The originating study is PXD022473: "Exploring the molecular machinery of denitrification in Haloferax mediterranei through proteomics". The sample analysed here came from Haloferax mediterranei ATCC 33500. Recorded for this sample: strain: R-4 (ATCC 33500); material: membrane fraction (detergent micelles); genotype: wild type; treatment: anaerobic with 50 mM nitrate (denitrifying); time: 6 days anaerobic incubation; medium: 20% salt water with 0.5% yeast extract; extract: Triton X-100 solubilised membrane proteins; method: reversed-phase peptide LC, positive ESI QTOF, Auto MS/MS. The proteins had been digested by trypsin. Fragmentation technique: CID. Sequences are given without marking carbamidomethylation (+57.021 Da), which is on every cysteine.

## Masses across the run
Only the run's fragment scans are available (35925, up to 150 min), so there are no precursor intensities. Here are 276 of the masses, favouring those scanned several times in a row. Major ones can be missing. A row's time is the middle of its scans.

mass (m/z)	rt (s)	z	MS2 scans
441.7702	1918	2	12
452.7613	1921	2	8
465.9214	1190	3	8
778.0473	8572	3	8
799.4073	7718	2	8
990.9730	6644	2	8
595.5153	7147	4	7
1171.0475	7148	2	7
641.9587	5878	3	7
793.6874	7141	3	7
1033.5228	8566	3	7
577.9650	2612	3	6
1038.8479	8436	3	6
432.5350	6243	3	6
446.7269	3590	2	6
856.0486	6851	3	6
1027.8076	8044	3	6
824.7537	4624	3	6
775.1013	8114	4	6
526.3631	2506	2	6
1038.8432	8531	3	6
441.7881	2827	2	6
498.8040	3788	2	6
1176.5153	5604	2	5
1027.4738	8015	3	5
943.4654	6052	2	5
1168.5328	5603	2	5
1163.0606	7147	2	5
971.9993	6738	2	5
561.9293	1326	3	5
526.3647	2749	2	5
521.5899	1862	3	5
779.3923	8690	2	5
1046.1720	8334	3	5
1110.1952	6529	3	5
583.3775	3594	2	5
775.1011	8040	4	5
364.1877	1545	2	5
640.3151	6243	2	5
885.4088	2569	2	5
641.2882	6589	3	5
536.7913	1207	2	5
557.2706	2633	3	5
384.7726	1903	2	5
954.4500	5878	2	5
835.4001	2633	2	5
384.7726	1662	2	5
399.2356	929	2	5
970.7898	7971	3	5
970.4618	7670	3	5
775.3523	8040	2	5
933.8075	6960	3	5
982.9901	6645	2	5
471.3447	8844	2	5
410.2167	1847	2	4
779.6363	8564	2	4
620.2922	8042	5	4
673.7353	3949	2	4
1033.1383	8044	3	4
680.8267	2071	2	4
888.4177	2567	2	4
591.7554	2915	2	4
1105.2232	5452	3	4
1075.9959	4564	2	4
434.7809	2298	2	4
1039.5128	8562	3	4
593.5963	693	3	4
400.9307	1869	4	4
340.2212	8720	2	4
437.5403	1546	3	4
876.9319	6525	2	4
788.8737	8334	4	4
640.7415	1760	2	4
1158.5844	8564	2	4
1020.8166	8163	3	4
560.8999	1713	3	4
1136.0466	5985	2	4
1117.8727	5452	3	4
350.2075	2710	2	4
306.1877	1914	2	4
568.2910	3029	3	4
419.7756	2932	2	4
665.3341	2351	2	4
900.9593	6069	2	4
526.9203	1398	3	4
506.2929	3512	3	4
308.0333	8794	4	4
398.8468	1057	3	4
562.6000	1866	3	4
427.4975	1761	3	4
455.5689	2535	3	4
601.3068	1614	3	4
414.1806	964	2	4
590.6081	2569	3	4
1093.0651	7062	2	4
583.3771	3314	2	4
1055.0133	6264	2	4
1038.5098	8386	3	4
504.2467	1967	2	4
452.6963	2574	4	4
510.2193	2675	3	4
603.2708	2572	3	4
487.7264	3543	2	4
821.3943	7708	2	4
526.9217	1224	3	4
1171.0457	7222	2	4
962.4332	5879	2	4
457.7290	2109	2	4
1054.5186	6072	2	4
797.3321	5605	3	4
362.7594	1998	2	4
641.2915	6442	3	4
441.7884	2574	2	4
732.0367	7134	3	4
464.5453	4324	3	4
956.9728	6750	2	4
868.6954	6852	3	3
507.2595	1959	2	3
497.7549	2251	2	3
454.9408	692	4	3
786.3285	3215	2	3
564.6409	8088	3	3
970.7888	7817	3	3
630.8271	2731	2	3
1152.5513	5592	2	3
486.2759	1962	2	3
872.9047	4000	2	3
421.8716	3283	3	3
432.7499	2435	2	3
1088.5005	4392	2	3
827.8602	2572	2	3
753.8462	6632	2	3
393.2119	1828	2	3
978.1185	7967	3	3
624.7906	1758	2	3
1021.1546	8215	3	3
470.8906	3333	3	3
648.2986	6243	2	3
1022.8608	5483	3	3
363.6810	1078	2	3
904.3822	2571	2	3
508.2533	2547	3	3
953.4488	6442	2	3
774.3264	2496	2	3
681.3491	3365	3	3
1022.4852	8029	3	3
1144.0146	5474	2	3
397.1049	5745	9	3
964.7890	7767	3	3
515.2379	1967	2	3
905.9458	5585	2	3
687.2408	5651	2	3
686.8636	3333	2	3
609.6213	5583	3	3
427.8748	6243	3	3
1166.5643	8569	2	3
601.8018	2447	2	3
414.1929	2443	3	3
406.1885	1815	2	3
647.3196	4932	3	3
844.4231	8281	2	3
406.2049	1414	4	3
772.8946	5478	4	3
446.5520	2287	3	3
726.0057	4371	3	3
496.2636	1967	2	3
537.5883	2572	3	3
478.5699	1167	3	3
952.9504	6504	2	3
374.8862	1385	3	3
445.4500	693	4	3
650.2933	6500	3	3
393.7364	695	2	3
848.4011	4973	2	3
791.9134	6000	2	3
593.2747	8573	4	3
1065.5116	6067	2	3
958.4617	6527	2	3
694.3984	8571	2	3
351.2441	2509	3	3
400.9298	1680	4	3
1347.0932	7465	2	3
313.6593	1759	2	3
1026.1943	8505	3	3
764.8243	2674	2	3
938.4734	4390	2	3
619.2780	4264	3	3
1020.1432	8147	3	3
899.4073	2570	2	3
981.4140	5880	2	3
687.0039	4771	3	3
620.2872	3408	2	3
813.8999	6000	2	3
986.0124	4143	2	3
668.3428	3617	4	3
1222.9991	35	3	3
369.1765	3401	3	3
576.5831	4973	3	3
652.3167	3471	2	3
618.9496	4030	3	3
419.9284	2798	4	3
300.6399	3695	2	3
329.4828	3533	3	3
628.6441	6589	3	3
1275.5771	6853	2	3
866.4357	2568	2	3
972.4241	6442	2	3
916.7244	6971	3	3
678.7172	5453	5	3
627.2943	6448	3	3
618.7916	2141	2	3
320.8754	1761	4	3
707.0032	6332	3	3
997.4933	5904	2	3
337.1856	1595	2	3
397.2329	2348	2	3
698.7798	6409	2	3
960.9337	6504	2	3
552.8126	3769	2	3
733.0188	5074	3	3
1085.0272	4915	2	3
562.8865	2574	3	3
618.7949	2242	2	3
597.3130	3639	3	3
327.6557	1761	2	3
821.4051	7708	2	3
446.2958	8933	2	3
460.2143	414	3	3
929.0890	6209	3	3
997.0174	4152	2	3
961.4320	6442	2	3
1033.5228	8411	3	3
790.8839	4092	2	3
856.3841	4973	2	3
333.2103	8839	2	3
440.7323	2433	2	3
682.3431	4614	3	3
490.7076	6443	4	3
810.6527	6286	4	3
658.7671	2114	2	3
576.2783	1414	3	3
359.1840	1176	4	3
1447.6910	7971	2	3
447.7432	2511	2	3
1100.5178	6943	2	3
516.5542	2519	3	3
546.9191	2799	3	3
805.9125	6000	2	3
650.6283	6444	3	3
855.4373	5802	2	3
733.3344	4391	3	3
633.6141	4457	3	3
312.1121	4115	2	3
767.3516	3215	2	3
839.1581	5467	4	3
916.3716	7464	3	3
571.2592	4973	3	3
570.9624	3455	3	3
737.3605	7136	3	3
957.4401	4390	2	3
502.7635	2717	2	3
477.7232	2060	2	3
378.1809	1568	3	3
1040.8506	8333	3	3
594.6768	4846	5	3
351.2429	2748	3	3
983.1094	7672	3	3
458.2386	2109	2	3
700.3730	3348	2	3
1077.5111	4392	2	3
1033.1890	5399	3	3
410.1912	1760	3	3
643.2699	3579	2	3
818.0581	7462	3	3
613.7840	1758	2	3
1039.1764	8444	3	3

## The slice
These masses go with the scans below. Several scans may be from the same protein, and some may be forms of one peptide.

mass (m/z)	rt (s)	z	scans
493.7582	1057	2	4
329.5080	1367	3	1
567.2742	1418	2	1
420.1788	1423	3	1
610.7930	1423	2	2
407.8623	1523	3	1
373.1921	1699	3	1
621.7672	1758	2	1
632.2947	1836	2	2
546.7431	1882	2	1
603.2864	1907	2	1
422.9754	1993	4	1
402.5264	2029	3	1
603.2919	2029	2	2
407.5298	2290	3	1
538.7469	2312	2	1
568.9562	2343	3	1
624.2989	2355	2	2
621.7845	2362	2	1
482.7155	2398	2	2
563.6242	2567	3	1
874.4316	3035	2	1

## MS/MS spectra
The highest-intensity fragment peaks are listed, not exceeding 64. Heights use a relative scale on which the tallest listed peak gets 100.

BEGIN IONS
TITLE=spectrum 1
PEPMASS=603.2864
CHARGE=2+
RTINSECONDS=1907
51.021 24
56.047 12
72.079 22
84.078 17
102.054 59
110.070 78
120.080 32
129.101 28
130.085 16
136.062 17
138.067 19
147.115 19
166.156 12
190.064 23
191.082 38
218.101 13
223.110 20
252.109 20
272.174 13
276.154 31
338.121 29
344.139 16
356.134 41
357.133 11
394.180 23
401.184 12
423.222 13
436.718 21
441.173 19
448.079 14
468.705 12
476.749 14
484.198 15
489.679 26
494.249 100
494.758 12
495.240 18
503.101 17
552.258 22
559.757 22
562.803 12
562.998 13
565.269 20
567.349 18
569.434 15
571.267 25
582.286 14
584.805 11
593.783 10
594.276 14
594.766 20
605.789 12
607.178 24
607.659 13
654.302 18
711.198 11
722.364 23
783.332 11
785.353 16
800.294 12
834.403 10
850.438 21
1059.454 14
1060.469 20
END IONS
Fragment matches:
y1 +K	147.115
y2 +Q[Deamidated]	276.154
y3 +F	423.222
y4 +E	552.258
y6 +GI	722.364
y7 +Q	850.438
y8^2 +H	494.249
b3 +SMH	356.134
b4 +Q	484.198
b6 +GI	654.302
b7 +E	783.332
b9 +FQ[Deamidated]	1059.454
y1-H2O	129.101
y1-NH3	130.085
a2	191.082
precursor-H2O^2	594.276
precursor-NH3^2	594.766
imm(E)	102.054
imm(H)	110.070
imm(F)	120.080
Putative IDs:
* SMHQGIEFQ[Deamidated]K (99%)
From: PHA granule-associated protein PhaP (phaP, I3R9Z2)

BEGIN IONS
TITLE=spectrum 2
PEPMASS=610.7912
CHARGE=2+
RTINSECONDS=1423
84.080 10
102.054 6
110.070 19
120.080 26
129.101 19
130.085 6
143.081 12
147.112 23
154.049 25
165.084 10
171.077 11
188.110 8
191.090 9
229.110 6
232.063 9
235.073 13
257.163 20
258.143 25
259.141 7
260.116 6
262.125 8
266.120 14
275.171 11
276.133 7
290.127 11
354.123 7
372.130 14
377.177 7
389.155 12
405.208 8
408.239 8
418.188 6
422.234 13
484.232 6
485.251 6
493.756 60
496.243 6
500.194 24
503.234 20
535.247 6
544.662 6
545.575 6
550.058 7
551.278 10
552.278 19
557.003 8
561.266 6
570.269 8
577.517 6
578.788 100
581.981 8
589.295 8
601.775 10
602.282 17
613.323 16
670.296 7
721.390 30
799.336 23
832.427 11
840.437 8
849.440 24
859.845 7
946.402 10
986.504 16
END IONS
Fragment matches:
y1 +K	147.112
y2 +Q	275.171
y3 +F	422.234
y4 +E	551.278
y6 +GI	721.390
y7 +Q	849.440
y8 +H	986.504
y8^2	493.756
b2 +SM[Oxidation]	235.073
b3 +H	372.130
b4 +Q	500.194
b6 +GI	670.296
b7 +E	799.336
b8 +F	946.402
y1-H2O	129.101
y1-NH3	130.085
y2-NH3	258.143
y3-NH3	405.208
y7-NH3	832.427
y8-NH3^2	485.251
b2-CH4SO	171.077
b3-H2O	354.123
precursor-CH4SO^2	578.788
precursor-H2O^2	601.775
precursor-NH3^2	602.282
internal-FQ	276.133
imm(K-NH3)	84.080
imm(E)	102.054
imm(H)	110.070
imm(F)	120.080
Putative IDs:
* SM[Oxidation]HQGIEFQK (99%)
From: PHA granule-associated protein PhaP (phaP, I3R9Z2)

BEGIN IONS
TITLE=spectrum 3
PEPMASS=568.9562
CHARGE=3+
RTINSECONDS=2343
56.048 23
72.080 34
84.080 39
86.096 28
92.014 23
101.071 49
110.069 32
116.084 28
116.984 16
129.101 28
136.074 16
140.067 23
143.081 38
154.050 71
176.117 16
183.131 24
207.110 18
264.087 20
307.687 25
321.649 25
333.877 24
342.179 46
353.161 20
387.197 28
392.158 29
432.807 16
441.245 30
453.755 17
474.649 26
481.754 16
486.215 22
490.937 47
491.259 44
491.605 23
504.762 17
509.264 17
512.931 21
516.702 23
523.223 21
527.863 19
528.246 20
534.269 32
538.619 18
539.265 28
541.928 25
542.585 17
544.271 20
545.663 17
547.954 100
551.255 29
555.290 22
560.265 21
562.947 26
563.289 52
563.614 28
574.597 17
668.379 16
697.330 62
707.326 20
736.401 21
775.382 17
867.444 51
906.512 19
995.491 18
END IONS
Fragment matches:
y7	906.512
y7^2	453.755
y5-NH3^2	307.687
precursor-H2O^3	562.947
precursor-NH3^3	563.289
imm(V)	72.080
imm(K-NH3)	84.080
imm(L/I)	86.096
imm(Q)	101.071
imm(H)	110.069
Putative IDs:
* SM[Oxidation]HQGIEFQKQVTR (60%)
* something else (40%)
From: PHA granule-associated protein PhaP (phaP, I3R9Z2), if the peptide is right

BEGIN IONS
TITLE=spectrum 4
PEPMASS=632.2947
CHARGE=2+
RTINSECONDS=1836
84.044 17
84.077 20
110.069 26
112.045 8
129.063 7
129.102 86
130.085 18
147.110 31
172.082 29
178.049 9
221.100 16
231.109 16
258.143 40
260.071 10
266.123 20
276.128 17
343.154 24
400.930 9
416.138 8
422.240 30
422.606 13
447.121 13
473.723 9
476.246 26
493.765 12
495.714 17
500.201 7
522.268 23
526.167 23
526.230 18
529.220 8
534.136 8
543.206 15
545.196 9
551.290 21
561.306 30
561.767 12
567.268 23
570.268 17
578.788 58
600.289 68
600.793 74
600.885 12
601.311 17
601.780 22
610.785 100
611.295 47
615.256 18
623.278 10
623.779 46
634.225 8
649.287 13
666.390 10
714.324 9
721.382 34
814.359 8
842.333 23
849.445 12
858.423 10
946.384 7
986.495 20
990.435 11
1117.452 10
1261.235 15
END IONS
Relative to scan 2, this peptide measures about 43.01 Da heavier. Shared peaks include scan 2's y1, y3, y4, y6, y7, y8 and y8^2. Moved by the same mass: scan 2's b4 to 543.206, b7 to 842.333.
Fragment matches:
y1 +K	147.110
y3 +FQ	422.240
y4 +E	551.290
y6 +GI	721.382
y7 +Q	849.445
y8 +H	986.495
y8^2	493.765
y9^2 +M[Oxidation]	567.268
b4	543.206
b7 +GIE	842.333
b9 +FQ	1117.452
y1-H2O	129.102
y1-NH3	130.085
y2-NH3	258.143
b2-H2O	260.071
b4-NH3	526.167
precursor-CH4SO^2	600.289
precursor-H2O^2	623.278
precursor-NH3^2	623.779
imm(E-H2O)	84.044
imm(H)	110.069
precursor-CH4SO^2 13C	600.793
Putative IDs:
* [Carbamyl]-SM[Oxidation]HQGIEFQK (80%)
* something else (20%)
From: PHA granule-associated protein PhaP (phaP, I3R9Z2), if the peptide is right

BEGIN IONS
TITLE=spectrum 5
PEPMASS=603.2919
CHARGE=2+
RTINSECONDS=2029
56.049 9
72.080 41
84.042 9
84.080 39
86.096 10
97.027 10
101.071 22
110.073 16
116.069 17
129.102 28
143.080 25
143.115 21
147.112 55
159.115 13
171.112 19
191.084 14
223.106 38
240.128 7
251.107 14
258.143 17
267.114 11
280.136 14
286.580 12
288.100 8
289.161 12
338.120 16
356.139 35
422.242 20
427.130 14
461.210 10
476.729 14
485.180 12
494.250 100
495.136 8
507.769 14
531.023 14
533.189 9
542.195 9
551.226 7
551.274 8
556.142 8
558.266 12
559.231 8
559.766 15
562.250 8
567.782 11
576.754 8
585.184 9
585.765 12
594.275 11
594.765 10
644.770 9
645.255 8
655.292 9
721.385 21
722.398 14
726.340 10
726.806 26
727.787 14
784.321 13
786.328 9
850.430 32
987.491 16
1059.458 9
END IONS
The same precursor as scan 1, but 2 min later. A modification may sit on another residue here, which would move the fragments between the two sites. The peaks in common include scan 1's b3, b9, y1, y7 and y8^2.
Fragment matches:
y1 +K	147.112
y3 +FQ	422.242
y4 +E	551.274
y6 +GI	721.385
y7 +Q[Deamidated]	850.430
y8 +H	987.491
y8^2	494.250
y9^2 +M	559.766
b3 +SMH	356.139
b4 +Q[Deamidated]	485.180
b5 +G	542.195
b6 +I	655.292
b7 +E	784.321
b9 +FQ	1059.458
y1-H2O	129.102
y2-NH3	258.143
a2	191.084
precursor-H2O^2	594.275
precursor-NH3^2	594.765
internal-GI	171.112
imm(K-NH3)	84.080
imm(L/I)	86.096
imm(Q)	101.071
imm(H)	110.073
Putative IDs:
* SMHQ[Deamidated]GIEFQK (90%)
From: PHA granule-associated protein PhaP (phaP, I3R9Z2)

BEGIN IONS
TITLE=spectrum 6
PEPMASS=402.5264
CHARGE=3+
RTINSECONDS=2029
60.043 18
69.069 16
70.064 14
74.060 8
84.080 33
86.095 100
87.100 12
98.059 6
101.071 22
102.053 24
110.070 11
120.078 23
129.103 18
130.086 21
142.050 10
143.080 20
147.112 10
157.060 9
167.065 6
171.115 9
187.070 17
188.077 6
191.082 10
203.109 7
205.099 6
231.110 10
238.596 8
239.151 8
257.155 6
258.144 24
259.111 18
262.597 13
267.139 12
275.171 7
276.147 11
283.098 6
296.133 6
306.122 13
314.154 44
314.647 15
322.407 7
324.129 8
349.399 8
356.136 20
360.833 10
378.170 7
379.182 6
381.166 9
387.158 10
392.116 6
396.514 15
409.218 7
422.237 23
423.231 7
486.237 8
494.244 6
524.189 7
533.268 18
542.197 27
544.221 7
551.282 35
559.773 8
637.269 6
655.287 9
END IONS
The same neutral mass as scan 1, in a different charge state, but 2 min later. A modification may sit on another residue here, which would move the fragments between the two sites. The peaks in common include that scan's b3, y1 and y8^2.
Fragment matches:
y1 +K	147.112
y1^2	74.060
y2 +Q	275.171
y3 +F	422.237
y4 +E	551.282
y4^2	276.147
y8^2	494.244
y9^2 +M	559.773
b3 +SMH	356.136
b5 +Q[Deamidated]G	542.197
b6 +I	655.287
y1-H2O	129.103
y1-NH3	130.086
y2-NH3	258.144
y3-NH3^2	203.109
y4-H2O	533.268
y4-H2O^2	267.139
b5-H2O	524.189
b5-H2O^2	262.597
b6-H2O	637.269
a2	191.082
internal-Q[Deamidated]G	187.070
internal-HQ[Deamidated]G	324.129
imm(S)	60.043
imm(K-NH3)	84.080
imm(L/I)	86.095
imm(Q)	101.071
imm(E)	102.053
imm(H)	110.070
imm(F)	120.078
Putative IDs:
* SMHQ[Deamidated]GIEFQK (98%)
From: PHA granule-associated protein PhaP (phaP, I3R9Z2)

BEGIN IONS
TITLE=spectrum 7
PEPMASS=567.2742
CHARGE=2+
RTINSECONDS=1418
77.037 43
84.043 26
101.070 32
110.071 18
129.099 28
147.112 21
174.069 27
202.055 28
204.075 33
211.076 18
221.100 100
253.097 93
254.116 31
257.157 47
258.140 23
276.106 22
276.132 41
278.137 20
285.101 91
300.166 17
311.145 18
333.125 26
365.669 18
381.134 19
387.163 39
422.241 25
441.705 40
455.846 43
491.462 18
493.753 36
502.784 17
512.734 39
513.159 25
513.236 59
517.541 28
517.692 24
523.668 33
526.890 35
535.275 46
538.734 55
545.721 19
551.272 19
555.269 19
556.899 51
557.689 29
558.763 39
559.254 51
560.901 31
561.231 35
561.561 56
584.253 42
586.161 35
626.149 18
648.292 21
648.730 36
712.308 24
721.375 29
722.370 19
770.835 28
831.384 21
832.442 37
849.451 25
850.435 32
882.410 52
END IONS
Relative to scan 2, this peptide measures about 87.03 Da lighter. Recurring here: scan 2's y1, y3, y4, y6, y7 and y8^2. Moved by the same mass: scan 2's b3 to 285.101 (b2 here), b7 to 712.308 (b6 here).
Fragment matches:
y1 +K	147.112
y3 +FQ	422.241
y4 +E	551.272
y6 +GI	721.375
y7 +Q	849.451
y8^2 +H	493.753
b2 +M[Oxidation]H	285.101
b6	712.308
y2-NH3	258.140
precursor-CH4SO^2	535.275
precursor-NH3^2	558.763
imm(E-H2O)	84.043
imm(Q)	101.070
imm(H)	110.071
Putative IDs:
* M[Oxidation]HQGIEFQK (99%)
From: PHA granule-associated protein PhaP (phaP, I3R9Z2)

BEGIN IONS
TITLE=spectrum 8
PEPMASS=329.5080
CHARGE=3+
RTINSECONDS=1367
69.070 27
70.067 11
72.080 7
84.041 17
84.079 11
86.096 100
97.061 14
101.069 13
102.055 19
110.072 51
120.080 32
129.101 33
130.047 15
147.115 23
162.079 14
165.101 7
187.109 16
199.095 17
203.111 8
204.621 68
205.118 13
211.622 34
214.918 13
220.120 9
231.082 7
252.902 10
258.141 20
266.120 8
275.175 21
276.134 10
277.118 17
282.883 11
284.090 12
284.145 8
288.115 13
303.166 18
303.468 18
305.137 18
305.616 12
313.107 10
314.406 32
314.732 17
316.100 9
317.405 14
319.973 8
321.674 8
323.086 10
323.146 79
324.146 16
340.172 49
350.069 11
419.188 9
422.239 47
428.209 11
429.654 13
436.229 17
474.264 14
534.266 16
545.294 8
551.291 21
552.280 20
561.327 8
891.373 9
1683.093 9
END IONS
Relative to scan 6, the neutral mass is about 219.06 Da lighter. Shared peaks include scan 6's y1, y2, y3 and y4. Moved by the same mass: scan 6's b5 to 323.146 (b3 here), b6 to 436.229 (b4 here).
Fragment matches:
y1 +K	147.115
y2 +Q	275.175
y3 +F	422.239
y3^2	211.622
y4 +E	551.291
b2 +HQ	266.120
b3 +G	323.146
b3^2	162.079
b4 +I	436.229
y1-H2O	129.101
y2-NH3	258.141
y3-NH3^2	203.111
y4-NH3	534.266
b3-H2O	305.137
internal-FQ	276.134
internal-EF	277.118
imm(L/I)	86.096
imm(E)	102.055
imm(H)	110.072
imm(F)	120.080
Putative IDs:
* HQGIEFQK (98%)
From: PHA granule-associated protein PhaP (phaP, I3R9Z2)

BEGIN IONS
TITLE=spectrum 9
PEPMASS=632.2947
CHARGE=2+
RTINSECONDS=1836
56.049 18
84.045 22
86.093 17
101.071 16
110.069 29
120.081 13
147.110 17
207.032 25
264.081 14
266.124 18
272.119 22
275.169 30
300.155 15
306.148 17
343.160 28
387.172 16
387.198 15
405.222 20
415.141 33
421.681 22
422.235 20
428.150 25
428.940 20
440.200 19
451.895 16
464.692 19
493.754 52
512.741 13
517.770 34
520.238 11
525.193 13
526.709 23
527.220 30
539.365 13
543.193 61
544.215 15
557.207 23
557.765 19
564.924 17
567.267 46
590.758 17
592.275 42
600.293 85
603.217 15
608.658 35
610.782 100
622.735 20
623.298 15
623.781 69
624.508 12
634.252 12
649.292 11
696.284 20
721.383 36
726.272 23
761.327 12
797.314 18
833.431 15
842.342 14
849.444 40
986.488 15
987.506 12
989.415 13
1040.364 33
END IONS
Relative to scan 2, the neutral mass is about 43.01 Da heavier. Recurring here: that scan's y1, y2, y3, y6, y7, y8 and y8^2. Moved by the same mass: that scan's b3 to 415.141, b4 to 543.193, b7 to 842.342, b8 to 989.415.
Fragment matches:
y1 +K	147.110
y2 +Q	275.169
y3 +F	422.235
y6 +GIE	721.383
y7 +Q	849.444
y8 +H	986.488
y8^2	493.754
y9^2 +M[Oxidation]	567.267
b3 +[Carbamyl]-SM[Oxidation]H	415.141
b4 +Q	543.193
b7 +GIE	842.342
b7^2	421.681
b8 +F	989.415
b4-H2O	525.193
b6-NH3	696.284
precursor-CH4SO^2	600.293
precursor-H2O^2	623.298
precursor-NH3^2	623.781
internal-GIE	300.155
imm(E-H2O)	84.045
imm(L/I)	86.093
imm(Q)	101.071
imm(H)	110.069
imm(F)	120.081
Putative IDs:
* [Carbamyl]-SM[Oxidation]HQGIEFQK (85%)
* something else (15%)
From: PHA granule-associated protein PhaP (phaP, I3R9Z2)

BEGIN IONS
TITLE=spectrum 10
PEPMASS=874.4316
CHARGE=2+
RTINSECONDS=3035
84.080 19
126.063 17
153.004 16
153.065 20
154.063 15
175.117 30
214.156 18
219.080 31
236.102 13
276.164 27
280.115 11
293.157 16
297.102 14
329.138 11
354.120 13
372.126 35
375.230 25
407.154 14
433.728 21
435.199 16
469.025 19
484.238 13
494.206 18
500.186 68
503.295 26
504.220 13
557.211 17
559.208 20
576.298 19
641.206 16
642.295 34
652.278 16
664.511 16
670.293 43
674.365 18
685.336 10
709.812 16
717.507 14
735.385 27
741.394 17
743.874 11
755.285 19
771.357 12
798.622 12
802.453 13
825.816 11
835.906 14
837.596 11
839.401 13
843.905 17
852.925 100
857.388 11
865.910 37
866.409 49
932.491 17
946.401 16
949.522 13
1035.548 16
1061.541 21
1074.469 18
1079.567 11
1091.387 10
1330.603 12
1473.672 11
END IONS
Relative to scan 2, this peptide measures about 527.28 Da heavier. The peaks in common include scan 2's b3, b4, b6 and b8. Shifted by that mass: that scan's y2 to 802.453 (y6 here), y3 to 949.522 (y7 here).
Fragment matches:
y1 +R	175.117
y2 +T	276.164
y3 +V	375.230
y4 +Q	503.295
y6 +QK[Carbamyl]	802.453
y7 +F	949.522
b3 +SM[Oxidation]H	372.126
b4 +Q	500.186
b5 +G	557.211
b6 +I	670.293
b8 +EF	946.401
b9 +Q	1074.469
y7-NH3	932.491
y8-NH3	1061.541
b3-H2O	354.120
b6-H2O	652.278
a6	642.295
precursor-NH3^2	865.910
precursor-NH3^2 13C	866.409
Putative IDs:
* SM[Oxidation]HQGIEFQK[Carbamyl]QVTR (85%)
* something else (15%)
From: PHA granule-associated protein PhaP (phaP, I3R9Z2)

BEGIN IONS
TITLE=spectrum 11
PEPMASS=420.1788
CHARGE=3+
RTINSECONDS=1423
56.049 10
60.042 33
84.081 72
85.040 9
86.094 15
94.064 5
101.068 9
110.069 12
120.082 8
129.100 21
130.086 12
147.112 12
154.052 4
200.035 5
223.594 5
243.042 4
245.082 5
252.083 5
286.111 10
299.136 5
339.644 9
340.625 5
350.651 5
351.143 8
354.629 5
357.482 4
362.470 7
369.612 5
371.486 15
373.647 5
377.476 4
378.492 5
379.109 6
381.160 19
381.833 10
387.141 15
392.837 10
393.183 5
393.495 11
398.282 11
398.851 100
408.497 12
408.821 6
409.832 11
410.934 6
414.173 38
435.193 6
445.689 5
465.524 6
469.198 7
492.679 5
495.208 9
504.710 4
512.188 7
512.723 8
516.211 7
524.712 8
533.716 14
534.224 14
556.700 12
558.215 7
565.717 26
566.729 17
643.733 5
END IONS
Fragment matches: -
Putative IDs: no peptide assigned

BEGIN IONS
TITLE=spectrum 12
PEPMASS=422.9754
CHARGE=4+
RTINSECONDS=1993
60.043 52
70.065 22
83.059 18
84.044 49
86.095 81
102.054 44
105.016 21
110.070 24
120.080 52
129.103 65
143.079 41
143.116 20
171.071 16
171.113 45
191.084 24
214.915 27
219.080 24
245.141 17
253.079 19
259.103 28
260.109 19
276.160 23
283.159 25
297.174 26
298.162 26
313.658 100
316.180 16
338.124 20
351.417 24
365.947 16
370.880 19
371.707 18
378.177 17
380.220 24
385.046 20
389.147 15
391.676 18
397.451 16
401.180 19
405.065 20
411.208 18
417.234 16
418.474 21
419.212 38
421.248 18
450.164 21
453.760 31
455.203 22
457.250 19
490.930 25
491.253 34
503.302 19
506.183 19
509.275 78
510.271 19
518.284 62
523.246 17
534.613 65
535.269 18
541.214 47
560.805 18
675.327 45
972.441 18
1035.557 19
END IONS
Fragment matches:
y4	503.302
y6^2 +QK	380.220
y7^2 +F	453.760
y8 +E	1035.557
y8^2	518.284
y12^3	490.930
y13^3 +M	534.613
b2 +SM	219.080
b5 +HQG	541.214
y6-NH3^2	371.707
y8-H2O^2	509.275
b3-H2O	338.124
a1	60.043
a2	191.084
precursor-H2O^4	418.474
imm(E-H2O)	84.044
imm(L/I)	86.095
imm(E)	102.054
imm(H)	110.070
imm(F)	120.080
Putative IDs:
* SMHQGIEFQKQVTR (90%)
From: PHA granule-associated protein PhaP (phaP, I3R9Z2)

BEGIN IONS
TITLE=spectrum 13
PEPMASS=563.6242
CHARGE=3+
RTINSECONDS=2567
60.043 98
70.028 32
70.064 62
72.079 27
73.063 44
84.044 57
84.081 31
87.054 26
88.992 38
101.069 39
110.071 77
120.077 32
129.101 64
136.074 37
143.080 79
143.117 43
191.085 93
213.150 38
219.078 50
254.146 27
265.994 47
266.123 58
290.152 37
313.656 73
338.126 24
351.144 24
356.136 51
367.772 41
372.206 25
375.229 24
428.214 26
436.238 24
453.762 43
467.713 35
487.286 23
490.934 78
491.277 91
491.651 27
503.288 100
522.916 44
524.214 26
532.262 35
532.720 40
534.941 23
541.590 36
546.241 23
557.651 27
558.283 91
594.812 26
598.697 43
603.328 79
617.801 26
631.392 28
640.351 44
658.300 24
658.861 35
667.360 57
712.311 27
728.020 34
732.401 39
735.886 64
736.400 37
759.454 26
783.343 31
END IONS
Against scan 1, the neutral mass is about 483.29 Da heavier. The peaks in common include that scan's b3 and b7. Shifted by that mass, divided by the ion's charge: that scan's y2 to 759.454 (y6 here), y8^2 to 735.886 (y12^2 here).
Fragment matches:
y3 +VTR	375.229
y4 +Q	503.288
y5 +K	631.392
y6 +Q	759.454
y7^2 +F	453.762
y10^2 +GIE	603.328
y11^2 +Q	667.360
y12^2 +H	735.886
b2 +SM	219.078
b3 +H	356.136
b7	783.343
y10-NH3^2	594.812
y11-NH3^2	658.861
b3-H2O	338.126
a2	191.085
internal-QGIE	428.214
imm(S)	60.043
imm(V)	72.079
imm(E-H2O)	84.044
imm(K-NH3)	84.081
imm(Q)	101.069
imm(H)	110.071
imm(F)	120.077
Putative IDs:
* SMHQGIEFQKQVTR (99%)
From: PHA granule-associated protein PhaP (phaP, I3R9Z2)

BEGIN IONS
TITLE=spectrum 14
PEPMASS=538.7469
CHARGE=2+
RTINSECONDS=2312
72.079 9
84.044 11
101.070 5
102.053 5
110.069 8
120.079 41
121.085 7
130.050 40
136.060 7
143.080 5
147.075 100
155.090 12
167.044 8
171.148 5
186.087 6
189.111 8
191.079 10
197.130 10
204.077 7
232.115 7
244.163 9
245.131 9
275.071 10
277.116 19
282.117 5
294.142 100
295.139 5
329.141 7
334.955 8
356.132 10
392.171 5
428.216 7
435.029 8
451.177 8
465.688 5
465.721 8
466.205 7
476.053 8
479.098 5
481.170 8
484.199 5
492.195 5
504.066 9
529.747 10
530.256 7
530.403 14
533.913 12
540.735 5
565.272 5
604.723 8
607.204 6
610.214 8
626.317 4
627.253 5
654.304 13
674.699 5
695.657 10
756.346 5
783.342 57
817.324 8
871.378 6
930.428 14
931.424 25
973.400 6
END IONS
Compared with scan 1, this peptide measures about 129.08 Da lighter. The peaks in common include scan 1's b3, b4, b6 and b7. Moved by the same mass: scan 1's y2 to 147.075 (y1 here), y3 to 294.142 (y2 here).
Fragment matches:
y1 +Q	147.075
y2 +F	294.142
b3 +SMH	356.132
b4 +Q	484.199
b6 +GI	654.304
b7 +E	783.342
b7^2	392.171
b8 +F	930.428
y1-NH3	130.050
y2-NH3	277.116
precursor-H2O^2	529.747
internal-QG	186.087
imm(E-H2O)	84.044
imm(Q)	101.070
imm(E)	102.053
imm(H)	110.069
imm(F)	120.079
imm(F) 13C	121.085
Putative IDs:
* SMHQGIEFQ (95%)
From: PHA granule-associated protein PhaP (phaP, I3R9Z2)

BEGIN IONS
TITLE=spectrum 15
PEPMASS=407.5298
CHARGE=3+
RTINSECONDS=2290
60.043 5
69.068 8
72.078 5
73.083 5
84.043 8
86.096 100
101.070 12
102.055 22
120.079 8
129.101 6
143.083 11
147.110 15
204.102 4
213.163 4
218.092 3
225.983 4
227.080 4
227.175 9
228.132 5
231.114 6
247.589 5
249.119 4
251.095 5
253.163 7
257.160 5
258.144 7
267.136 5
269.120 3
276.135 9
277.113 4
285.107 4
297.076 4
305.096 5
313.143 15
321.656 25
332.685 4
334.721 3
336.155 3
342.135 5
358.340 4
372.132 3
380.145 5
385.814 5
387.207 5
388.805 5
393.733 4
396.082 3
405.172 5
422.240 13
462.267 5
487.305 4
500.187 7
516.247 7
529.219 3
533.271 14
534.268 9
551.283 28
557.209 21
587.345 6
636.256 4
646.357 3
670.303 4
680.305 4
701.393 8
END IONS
The same neutral mass as scan 2, at another charge, but 14 min later. Recurring here: scan 2's b3, b4, b6, y3 and y4.
Fragment matches:
y3 +FQK	422.240
y4 +E	551.283
y5^2 +I	332.685
b3 +SM[Oxidation]H	372.132
b4 +Q	500.187
b5 +G	557.209
b6 +I	670.303
y1-H2O	129.101
y2-H2O	257.160
y2-NH3	258.144
y4-H2O	533.271
y4-H2O^2	267.136
y5-H2O	646.357
b9-NH3^2	529.219
internal-FQ	276.135
internal-EFQ	405.172
imm(S)	60.043
imm(E-H2O)	84.043
imm(L/I)	86.096
imm(Q)	101.070
imm(E)	102.055
imm(F)	120.079
Putative IDs:
* SM[Oxidation]HQGIEFQK (99%)
From: PHA granule-associated protein PhaP (phaP, I3R9Z2)

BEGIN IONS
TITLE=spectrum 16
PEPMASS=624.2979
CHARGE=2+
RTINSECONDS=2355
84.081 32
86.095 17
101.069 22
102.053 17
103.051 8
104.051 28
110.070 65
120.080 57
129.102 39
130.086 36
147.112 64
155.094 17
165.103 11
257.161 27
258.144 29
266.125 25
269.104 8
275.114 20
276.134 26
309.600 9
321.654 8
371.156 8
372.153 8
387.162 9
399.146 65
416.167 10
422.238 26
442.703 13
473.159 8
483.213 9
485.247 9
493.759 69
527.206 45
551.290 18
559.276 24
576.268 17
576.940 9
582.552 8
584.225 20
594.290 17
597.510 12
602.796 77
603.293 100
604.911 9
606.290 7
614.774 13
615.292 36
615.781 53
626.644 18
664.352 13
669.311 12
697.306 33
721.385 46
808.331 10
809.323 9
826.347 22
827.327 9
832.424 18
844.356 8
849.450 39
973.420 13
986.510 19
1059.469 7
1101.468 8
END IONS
Compared with scan 9, this peptide measures about 15.99 Da lighter. Shared peaks include that scan's y1, y3, y6, y7, y8 and y8^2. Moved by the same mass, divided by the ion's charge: scan 9's b3 to 399.146, b4 to 527.206, b7 to 826.347, b8 to 973.420, y9^2 to 559.276.
Fragment matches:
y1 +K	147.112
y3 +FQ	422.238
y4 +E	551.290
y6 +GI	721.385
y7 +Q	849.450
y8 +H	986.510
y8^2	493.759
y9^2 +M	559.276
b3 +[Carbamyl]-SMH	399.146
b4 +Q	527.206
b5 +G	584.225
b6 +I	697.306
b7 +E	826.347
b8 +F	973.420
b9 +Q	1101.468
y1-H2O	129.102
y1-NH3	130.086
y2-H2O	257.161
y2-NH3	258.144
y7-NH3	832.424
y8-NH3^2	485.247
b7-H2O	808.331
b7-NH3	809.323
a1	103.051
a3	371.156
a6	669.311
precursor-H2O^2	615.292
precursor-NH3^2	615.781
internal-HQ	266.125
internal-FQ	276.134
imm(K-NH3)	84.081
imm(L/I)	86.095
imm(M)	104.051
imm(H)	110.070
imm(F)	120.080
Putative IDs:
* [Carbamyl]-SMHQGIEFQK (85%)
* something else (15%)
From: PHA granule-associated protein PhaP (phaP, I3R9Z2)

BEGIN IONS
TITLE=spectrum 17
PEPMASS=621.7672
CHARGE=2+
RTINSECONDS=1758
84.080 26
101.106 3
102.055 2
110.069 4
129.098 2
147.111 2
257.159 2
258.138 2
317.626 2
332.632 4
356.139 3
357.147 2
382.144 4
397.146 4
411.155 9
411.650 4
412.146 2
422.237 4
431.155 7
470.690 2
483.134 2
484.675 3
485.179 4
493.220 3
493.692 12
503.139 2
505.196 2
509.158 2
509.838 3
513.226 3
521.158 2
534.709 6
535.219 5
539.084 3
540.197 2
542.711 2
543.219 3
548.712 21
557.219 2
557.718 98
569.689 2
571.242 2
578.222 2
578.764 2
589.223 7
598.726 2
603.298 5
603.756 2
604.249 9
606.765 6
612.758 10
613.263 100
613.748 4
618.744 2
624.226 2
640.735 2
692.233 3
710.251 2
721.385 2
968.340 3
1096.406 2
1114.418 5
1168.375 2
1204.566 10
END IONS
Fragment matches: -
Putative IDs: unknown

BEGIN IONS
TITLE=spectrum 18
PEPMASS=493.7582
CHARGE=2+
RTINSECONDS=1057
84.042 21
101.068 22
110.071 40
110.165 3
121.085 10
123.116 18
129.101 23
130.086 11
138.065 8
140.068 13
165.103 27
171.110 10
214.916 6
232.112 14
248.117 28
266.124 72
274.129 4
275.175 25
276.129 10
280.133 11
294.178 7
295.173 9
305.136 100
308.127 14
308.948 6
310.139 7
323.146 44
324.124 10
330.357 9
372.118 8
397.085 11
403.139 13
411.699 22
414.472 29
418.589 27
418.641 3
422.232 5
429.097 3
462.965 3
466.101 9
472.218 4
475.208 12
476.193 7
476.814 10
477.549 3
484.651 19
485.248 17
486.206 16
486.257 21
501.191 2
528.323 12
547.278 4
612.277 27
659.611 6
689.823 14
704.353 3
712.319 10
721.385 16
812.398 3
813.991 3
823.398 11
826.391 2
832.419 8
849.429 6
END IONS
Same neutral mass as scan 8, at another charge, but 5 min earlier. The peaks in common include that scan's b2, b3, y2 and y3.
Fragment matches:
y2 +QK	275.175
y3 +F	422.232
y6 +GIE	721.385
b2 +HQ	266.124
b3 +G	323.146
y1-H2O	129.101
y1-NH3	130.086
y6-NH3	704.353
y7-NH3	832.419
b2-H2O	248.117
b3-H2O	305.136
b5-H2O^2	274.129
b7-H2O^2	411.699
precursor-NH3^2	485.248
internal-GI	171.110
imm(H)	110.071
Putative IDs:
* HQGIEFQK (85%)
* something else (15%)
From: PHA granule-associated protein PhaP (phaP, I3R9Z2)

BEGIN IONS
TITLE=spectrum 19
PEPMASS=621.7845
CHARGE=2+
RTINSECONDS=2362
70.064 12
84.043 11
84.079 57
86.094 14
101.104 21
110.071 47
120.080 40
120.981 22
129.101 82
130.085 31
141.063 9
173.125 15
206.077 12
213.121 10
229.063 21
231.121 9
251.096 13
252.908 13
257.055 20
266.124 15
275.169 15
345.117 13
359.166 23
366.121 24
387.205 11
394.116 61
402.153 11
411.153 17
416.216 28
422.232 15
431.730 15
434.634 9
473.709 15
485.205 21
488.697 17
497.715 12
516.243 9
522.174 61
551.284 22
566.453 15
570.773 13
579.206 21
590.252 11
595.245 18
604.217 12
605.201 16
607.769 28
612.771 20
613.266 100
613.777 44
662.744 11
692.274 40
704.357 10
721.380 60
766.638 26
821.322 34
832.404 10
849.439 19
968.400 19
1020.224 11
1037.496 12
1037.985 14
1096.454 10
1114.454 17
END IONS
Fragment matches: -
Putative IDs: not identified

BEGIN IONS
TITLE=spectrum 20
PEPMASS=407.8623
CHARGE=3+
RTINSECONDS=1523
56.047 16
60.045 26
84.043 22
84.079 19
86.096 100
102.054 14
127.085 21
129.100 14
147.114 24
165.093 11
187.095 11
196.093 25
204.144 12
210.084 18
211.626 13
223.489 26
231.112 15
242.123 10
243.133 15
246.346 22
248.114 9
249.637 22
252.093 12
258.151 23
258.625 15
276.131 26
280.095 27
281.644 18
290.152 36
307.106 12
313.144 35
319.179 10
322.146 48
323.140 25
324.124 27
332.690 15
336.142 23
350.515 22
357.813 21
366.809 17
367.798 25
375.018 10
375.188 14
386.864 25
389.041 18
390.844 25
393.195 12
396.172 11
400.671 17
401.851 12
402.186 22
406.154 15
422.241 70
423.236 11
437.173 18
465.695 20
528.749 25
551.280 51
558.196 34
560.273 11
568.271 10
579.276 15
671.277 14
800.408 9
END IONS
Fragment matches: -
Putative IDs: none found

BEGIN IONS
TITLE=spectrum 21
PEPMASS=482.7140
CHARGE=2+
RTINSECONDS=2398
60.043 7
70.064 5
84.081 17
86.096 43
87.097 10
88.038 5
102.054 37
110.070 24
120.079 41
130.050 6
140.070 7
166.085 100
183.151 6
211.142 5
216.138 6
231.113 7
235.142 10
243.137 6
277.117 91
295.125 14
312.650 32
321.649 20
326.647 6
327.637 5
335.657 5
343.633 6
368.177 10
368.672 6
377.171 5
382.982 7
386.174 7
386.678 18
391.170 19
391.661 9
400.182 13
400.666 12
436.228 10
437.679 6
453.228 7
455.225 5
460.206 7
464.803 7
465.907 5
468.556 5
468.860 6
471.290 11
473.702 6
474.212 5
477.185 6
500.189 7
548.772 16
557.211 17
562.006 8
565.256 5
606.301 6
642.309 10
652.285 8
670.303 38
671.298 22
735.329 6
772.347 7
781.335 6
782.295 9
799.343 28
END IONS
Compared with scan 15, this peptide measures about 256.15 Da lighter. Recurring here: scan 15's b4, b5 and b6. Shifted by that mass: scan 15's y3 to 166.085 (y1 here), y4 to 295.125 (y2 here).
Fragment matches:
y1 +F	166.085
y2 +E	295.125
b4	500.189
b5 +G	557.211
b6 +I	670.303
b6^2	335.657
b7 +E	799.343
y2-H2O	277.117
b6-CH4SO	606.301
b6-H2O	652.285
b6-H2O^2	326.647
b7-H2O	781.335
b7-H2O^2	391.170
b7-NH3^2	391.661
precursor-H2O^2	473.702
internal-HQGI	436.228
imm(L/I)	86.096
imm(E)	102.054
imm(H)	110.070
imm(F)	120.079
Putative IDs:
* SM[Oxidation]HQGIEF (90%)
From: PHA granule-associated protein PhaP (phaP, I3R9Z2)

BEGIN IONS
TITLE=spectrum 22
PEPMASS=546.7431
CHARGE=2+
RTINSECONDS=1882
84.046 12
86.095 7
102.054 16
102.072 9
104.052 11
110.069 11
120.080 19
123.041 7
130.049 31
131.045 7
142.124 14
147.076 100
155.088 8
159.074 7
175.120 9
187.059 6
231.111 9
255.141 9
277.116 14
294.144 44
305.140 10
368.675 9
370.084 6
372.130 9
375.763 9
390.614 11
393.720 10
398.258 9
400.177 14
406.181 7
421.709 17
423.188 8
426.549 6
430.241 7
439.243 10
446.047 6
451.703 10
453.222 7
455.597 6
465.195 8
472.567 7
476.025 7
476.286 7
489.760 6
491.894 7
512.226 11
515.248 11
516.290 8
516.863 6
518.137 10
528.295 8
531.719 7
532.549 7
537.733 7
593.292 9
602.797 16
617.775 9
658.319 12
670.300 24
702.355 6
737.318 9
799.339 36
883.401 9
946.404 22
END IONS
Compared with scan 14, the neutral mass is about 15.99 Da heavier. Shared peaks include that scan's y1 and y2. Moved by the same mass, divided by the ion's charge: scan 14's b3 to 372.130, b6 to 670.300, b7 to 799.339, b7^2 to 400.177, b8 to 946.404.
Fragment matches:
y1 +Q	147.076
y2 +F	294.144
y3 +E	423.188
y5 +GI	593.292
b3 +SM[Oxidation]H	372.130
b6 +QGI	670.300
b7 +E	799.339
b7^2	400.177
b8 +F	946.404
y1-NH3	130.049
y2-NH3	277.116
b8-NH3^2	465.195
precursor-H2O^2	537.733
imm(L/I)	86.095
imm(E)	102.054
imm(M)	104.052
imm(H)	110.069
imm(F)	120.080
Putative IDs:
* SM[Oxidation]HQGIEFQ (95%)
From: PHA granule-associated protein PhaP (phaP, I3R9Z2)

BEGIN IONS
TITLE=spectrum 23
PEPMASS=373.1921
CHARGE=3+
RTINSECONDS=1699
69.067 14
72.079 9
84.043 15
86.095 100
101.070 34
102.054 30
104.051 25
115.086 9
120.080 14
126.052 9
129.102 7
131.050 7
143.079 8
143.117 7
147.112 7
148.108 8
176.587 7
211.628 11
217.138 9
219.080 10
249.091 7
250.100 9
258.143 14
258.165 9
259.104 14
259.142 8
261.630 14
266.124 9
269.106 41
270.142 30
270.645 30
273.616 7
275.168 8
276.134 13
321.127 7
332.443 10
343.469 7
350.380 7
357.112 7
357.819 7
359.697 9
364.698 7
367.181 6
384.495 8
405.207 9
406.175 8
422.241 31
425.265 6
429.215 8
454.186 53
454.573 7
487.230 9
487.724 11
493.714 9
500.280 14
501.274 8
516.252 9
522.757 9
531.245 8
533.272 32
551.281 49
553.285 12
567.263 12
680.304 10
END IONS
Relative to scan 7, the neutral mass is about 15.98 Da lighter. Recurring here: scan 7's y1, y3 and y4.
Fragment matches:
y1 +K	147.112
y2 +Q	275.168
y3 +F	422.241
y3^2	211.628
y4 +E	551.281
b2 +MH	269.106
b4 +QG	454.186
b5 +I	567.263
y1-H2O	129.102
y2-NH3	258.143
y3-NH3	405.207
y4-H2O	533.272
b2-H2O^2	126.052
b4-NH3^2	219.080
precursor-H2O^3	367.181
internal-HQ	266.124
internal-FQ	276.134
imm(E-H2O)	84.043
imm(L/I)	86.095
imm(Q)	101.070
imm(E)	102.054
imm(M)	104.051
imm(F)	120.080
Putative IDs:
* MHQGIEFQK (90%)
From: PHA granule-associated protein PhaP (phaP, I3R9Z2)

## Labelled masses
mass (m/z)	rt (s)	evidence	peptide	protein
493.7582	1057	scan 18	HQGIEFQK	phaP
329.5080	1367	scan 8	HQGIEFQK	phaP
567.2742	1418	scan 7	M[Oxidation]HQGIEFQK	phaP
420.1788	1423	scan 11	unassigned	-
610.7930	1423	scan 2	SM[Oxidation]HQGIEFQK	phaP
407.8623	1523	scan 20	unassigned	-
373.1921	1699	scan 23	MHQGIEFQK	phaP
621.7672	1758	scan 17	unassigned	-
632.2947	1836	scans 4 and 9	[Carbamyl]-SM[Oxidation]HQGIEFQK	phaP
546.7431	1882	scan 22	SM[Oxidation]HQGIEFQ	phaP
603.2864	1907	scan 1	SMHQGIEFQ[Deamidated]K	phaP
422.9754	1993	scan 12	SMHQGIEFQKQVTR	phaP
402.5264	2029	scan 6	SMHQ[Deamidated]GIEFQK	phaP
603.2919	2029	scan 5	SMHQ[Deamidated]GIEFQK	phaP
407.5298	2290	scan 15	SM[Oxidation]HQGIEFQK	phaP
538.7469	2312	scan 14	SMHQGIEFQ	phaP
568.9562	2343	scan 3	SM[Oxidation]HQGIEFQKQVTR (uncertain)	phaP, if the peptide is right
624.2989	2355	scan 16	[Carbamyl]-SMHQGIEFQK	phaP
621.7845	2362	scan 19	unassigned	-
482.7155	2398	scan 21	SM[Oxidation]HQGIEF	phaP
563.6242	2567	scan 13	SMHQGIEFQKQVTR	phaP
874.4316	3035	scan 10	SM[Oxidation]HQGIEFQK[Carbamyl]QVTR	phaP

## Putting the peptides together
- Scans 1, 2, 5, 6, 7, 8, 9, 10, 12, 13, 14, 15, 16, 18, 21, 22 and 23: 6 peptides of PHA granule-associated protein PhaP (phaP, I3R9Z2). These scans cover residues 25-38 of its 154 residues. Scans 3 and 4 may belong here too.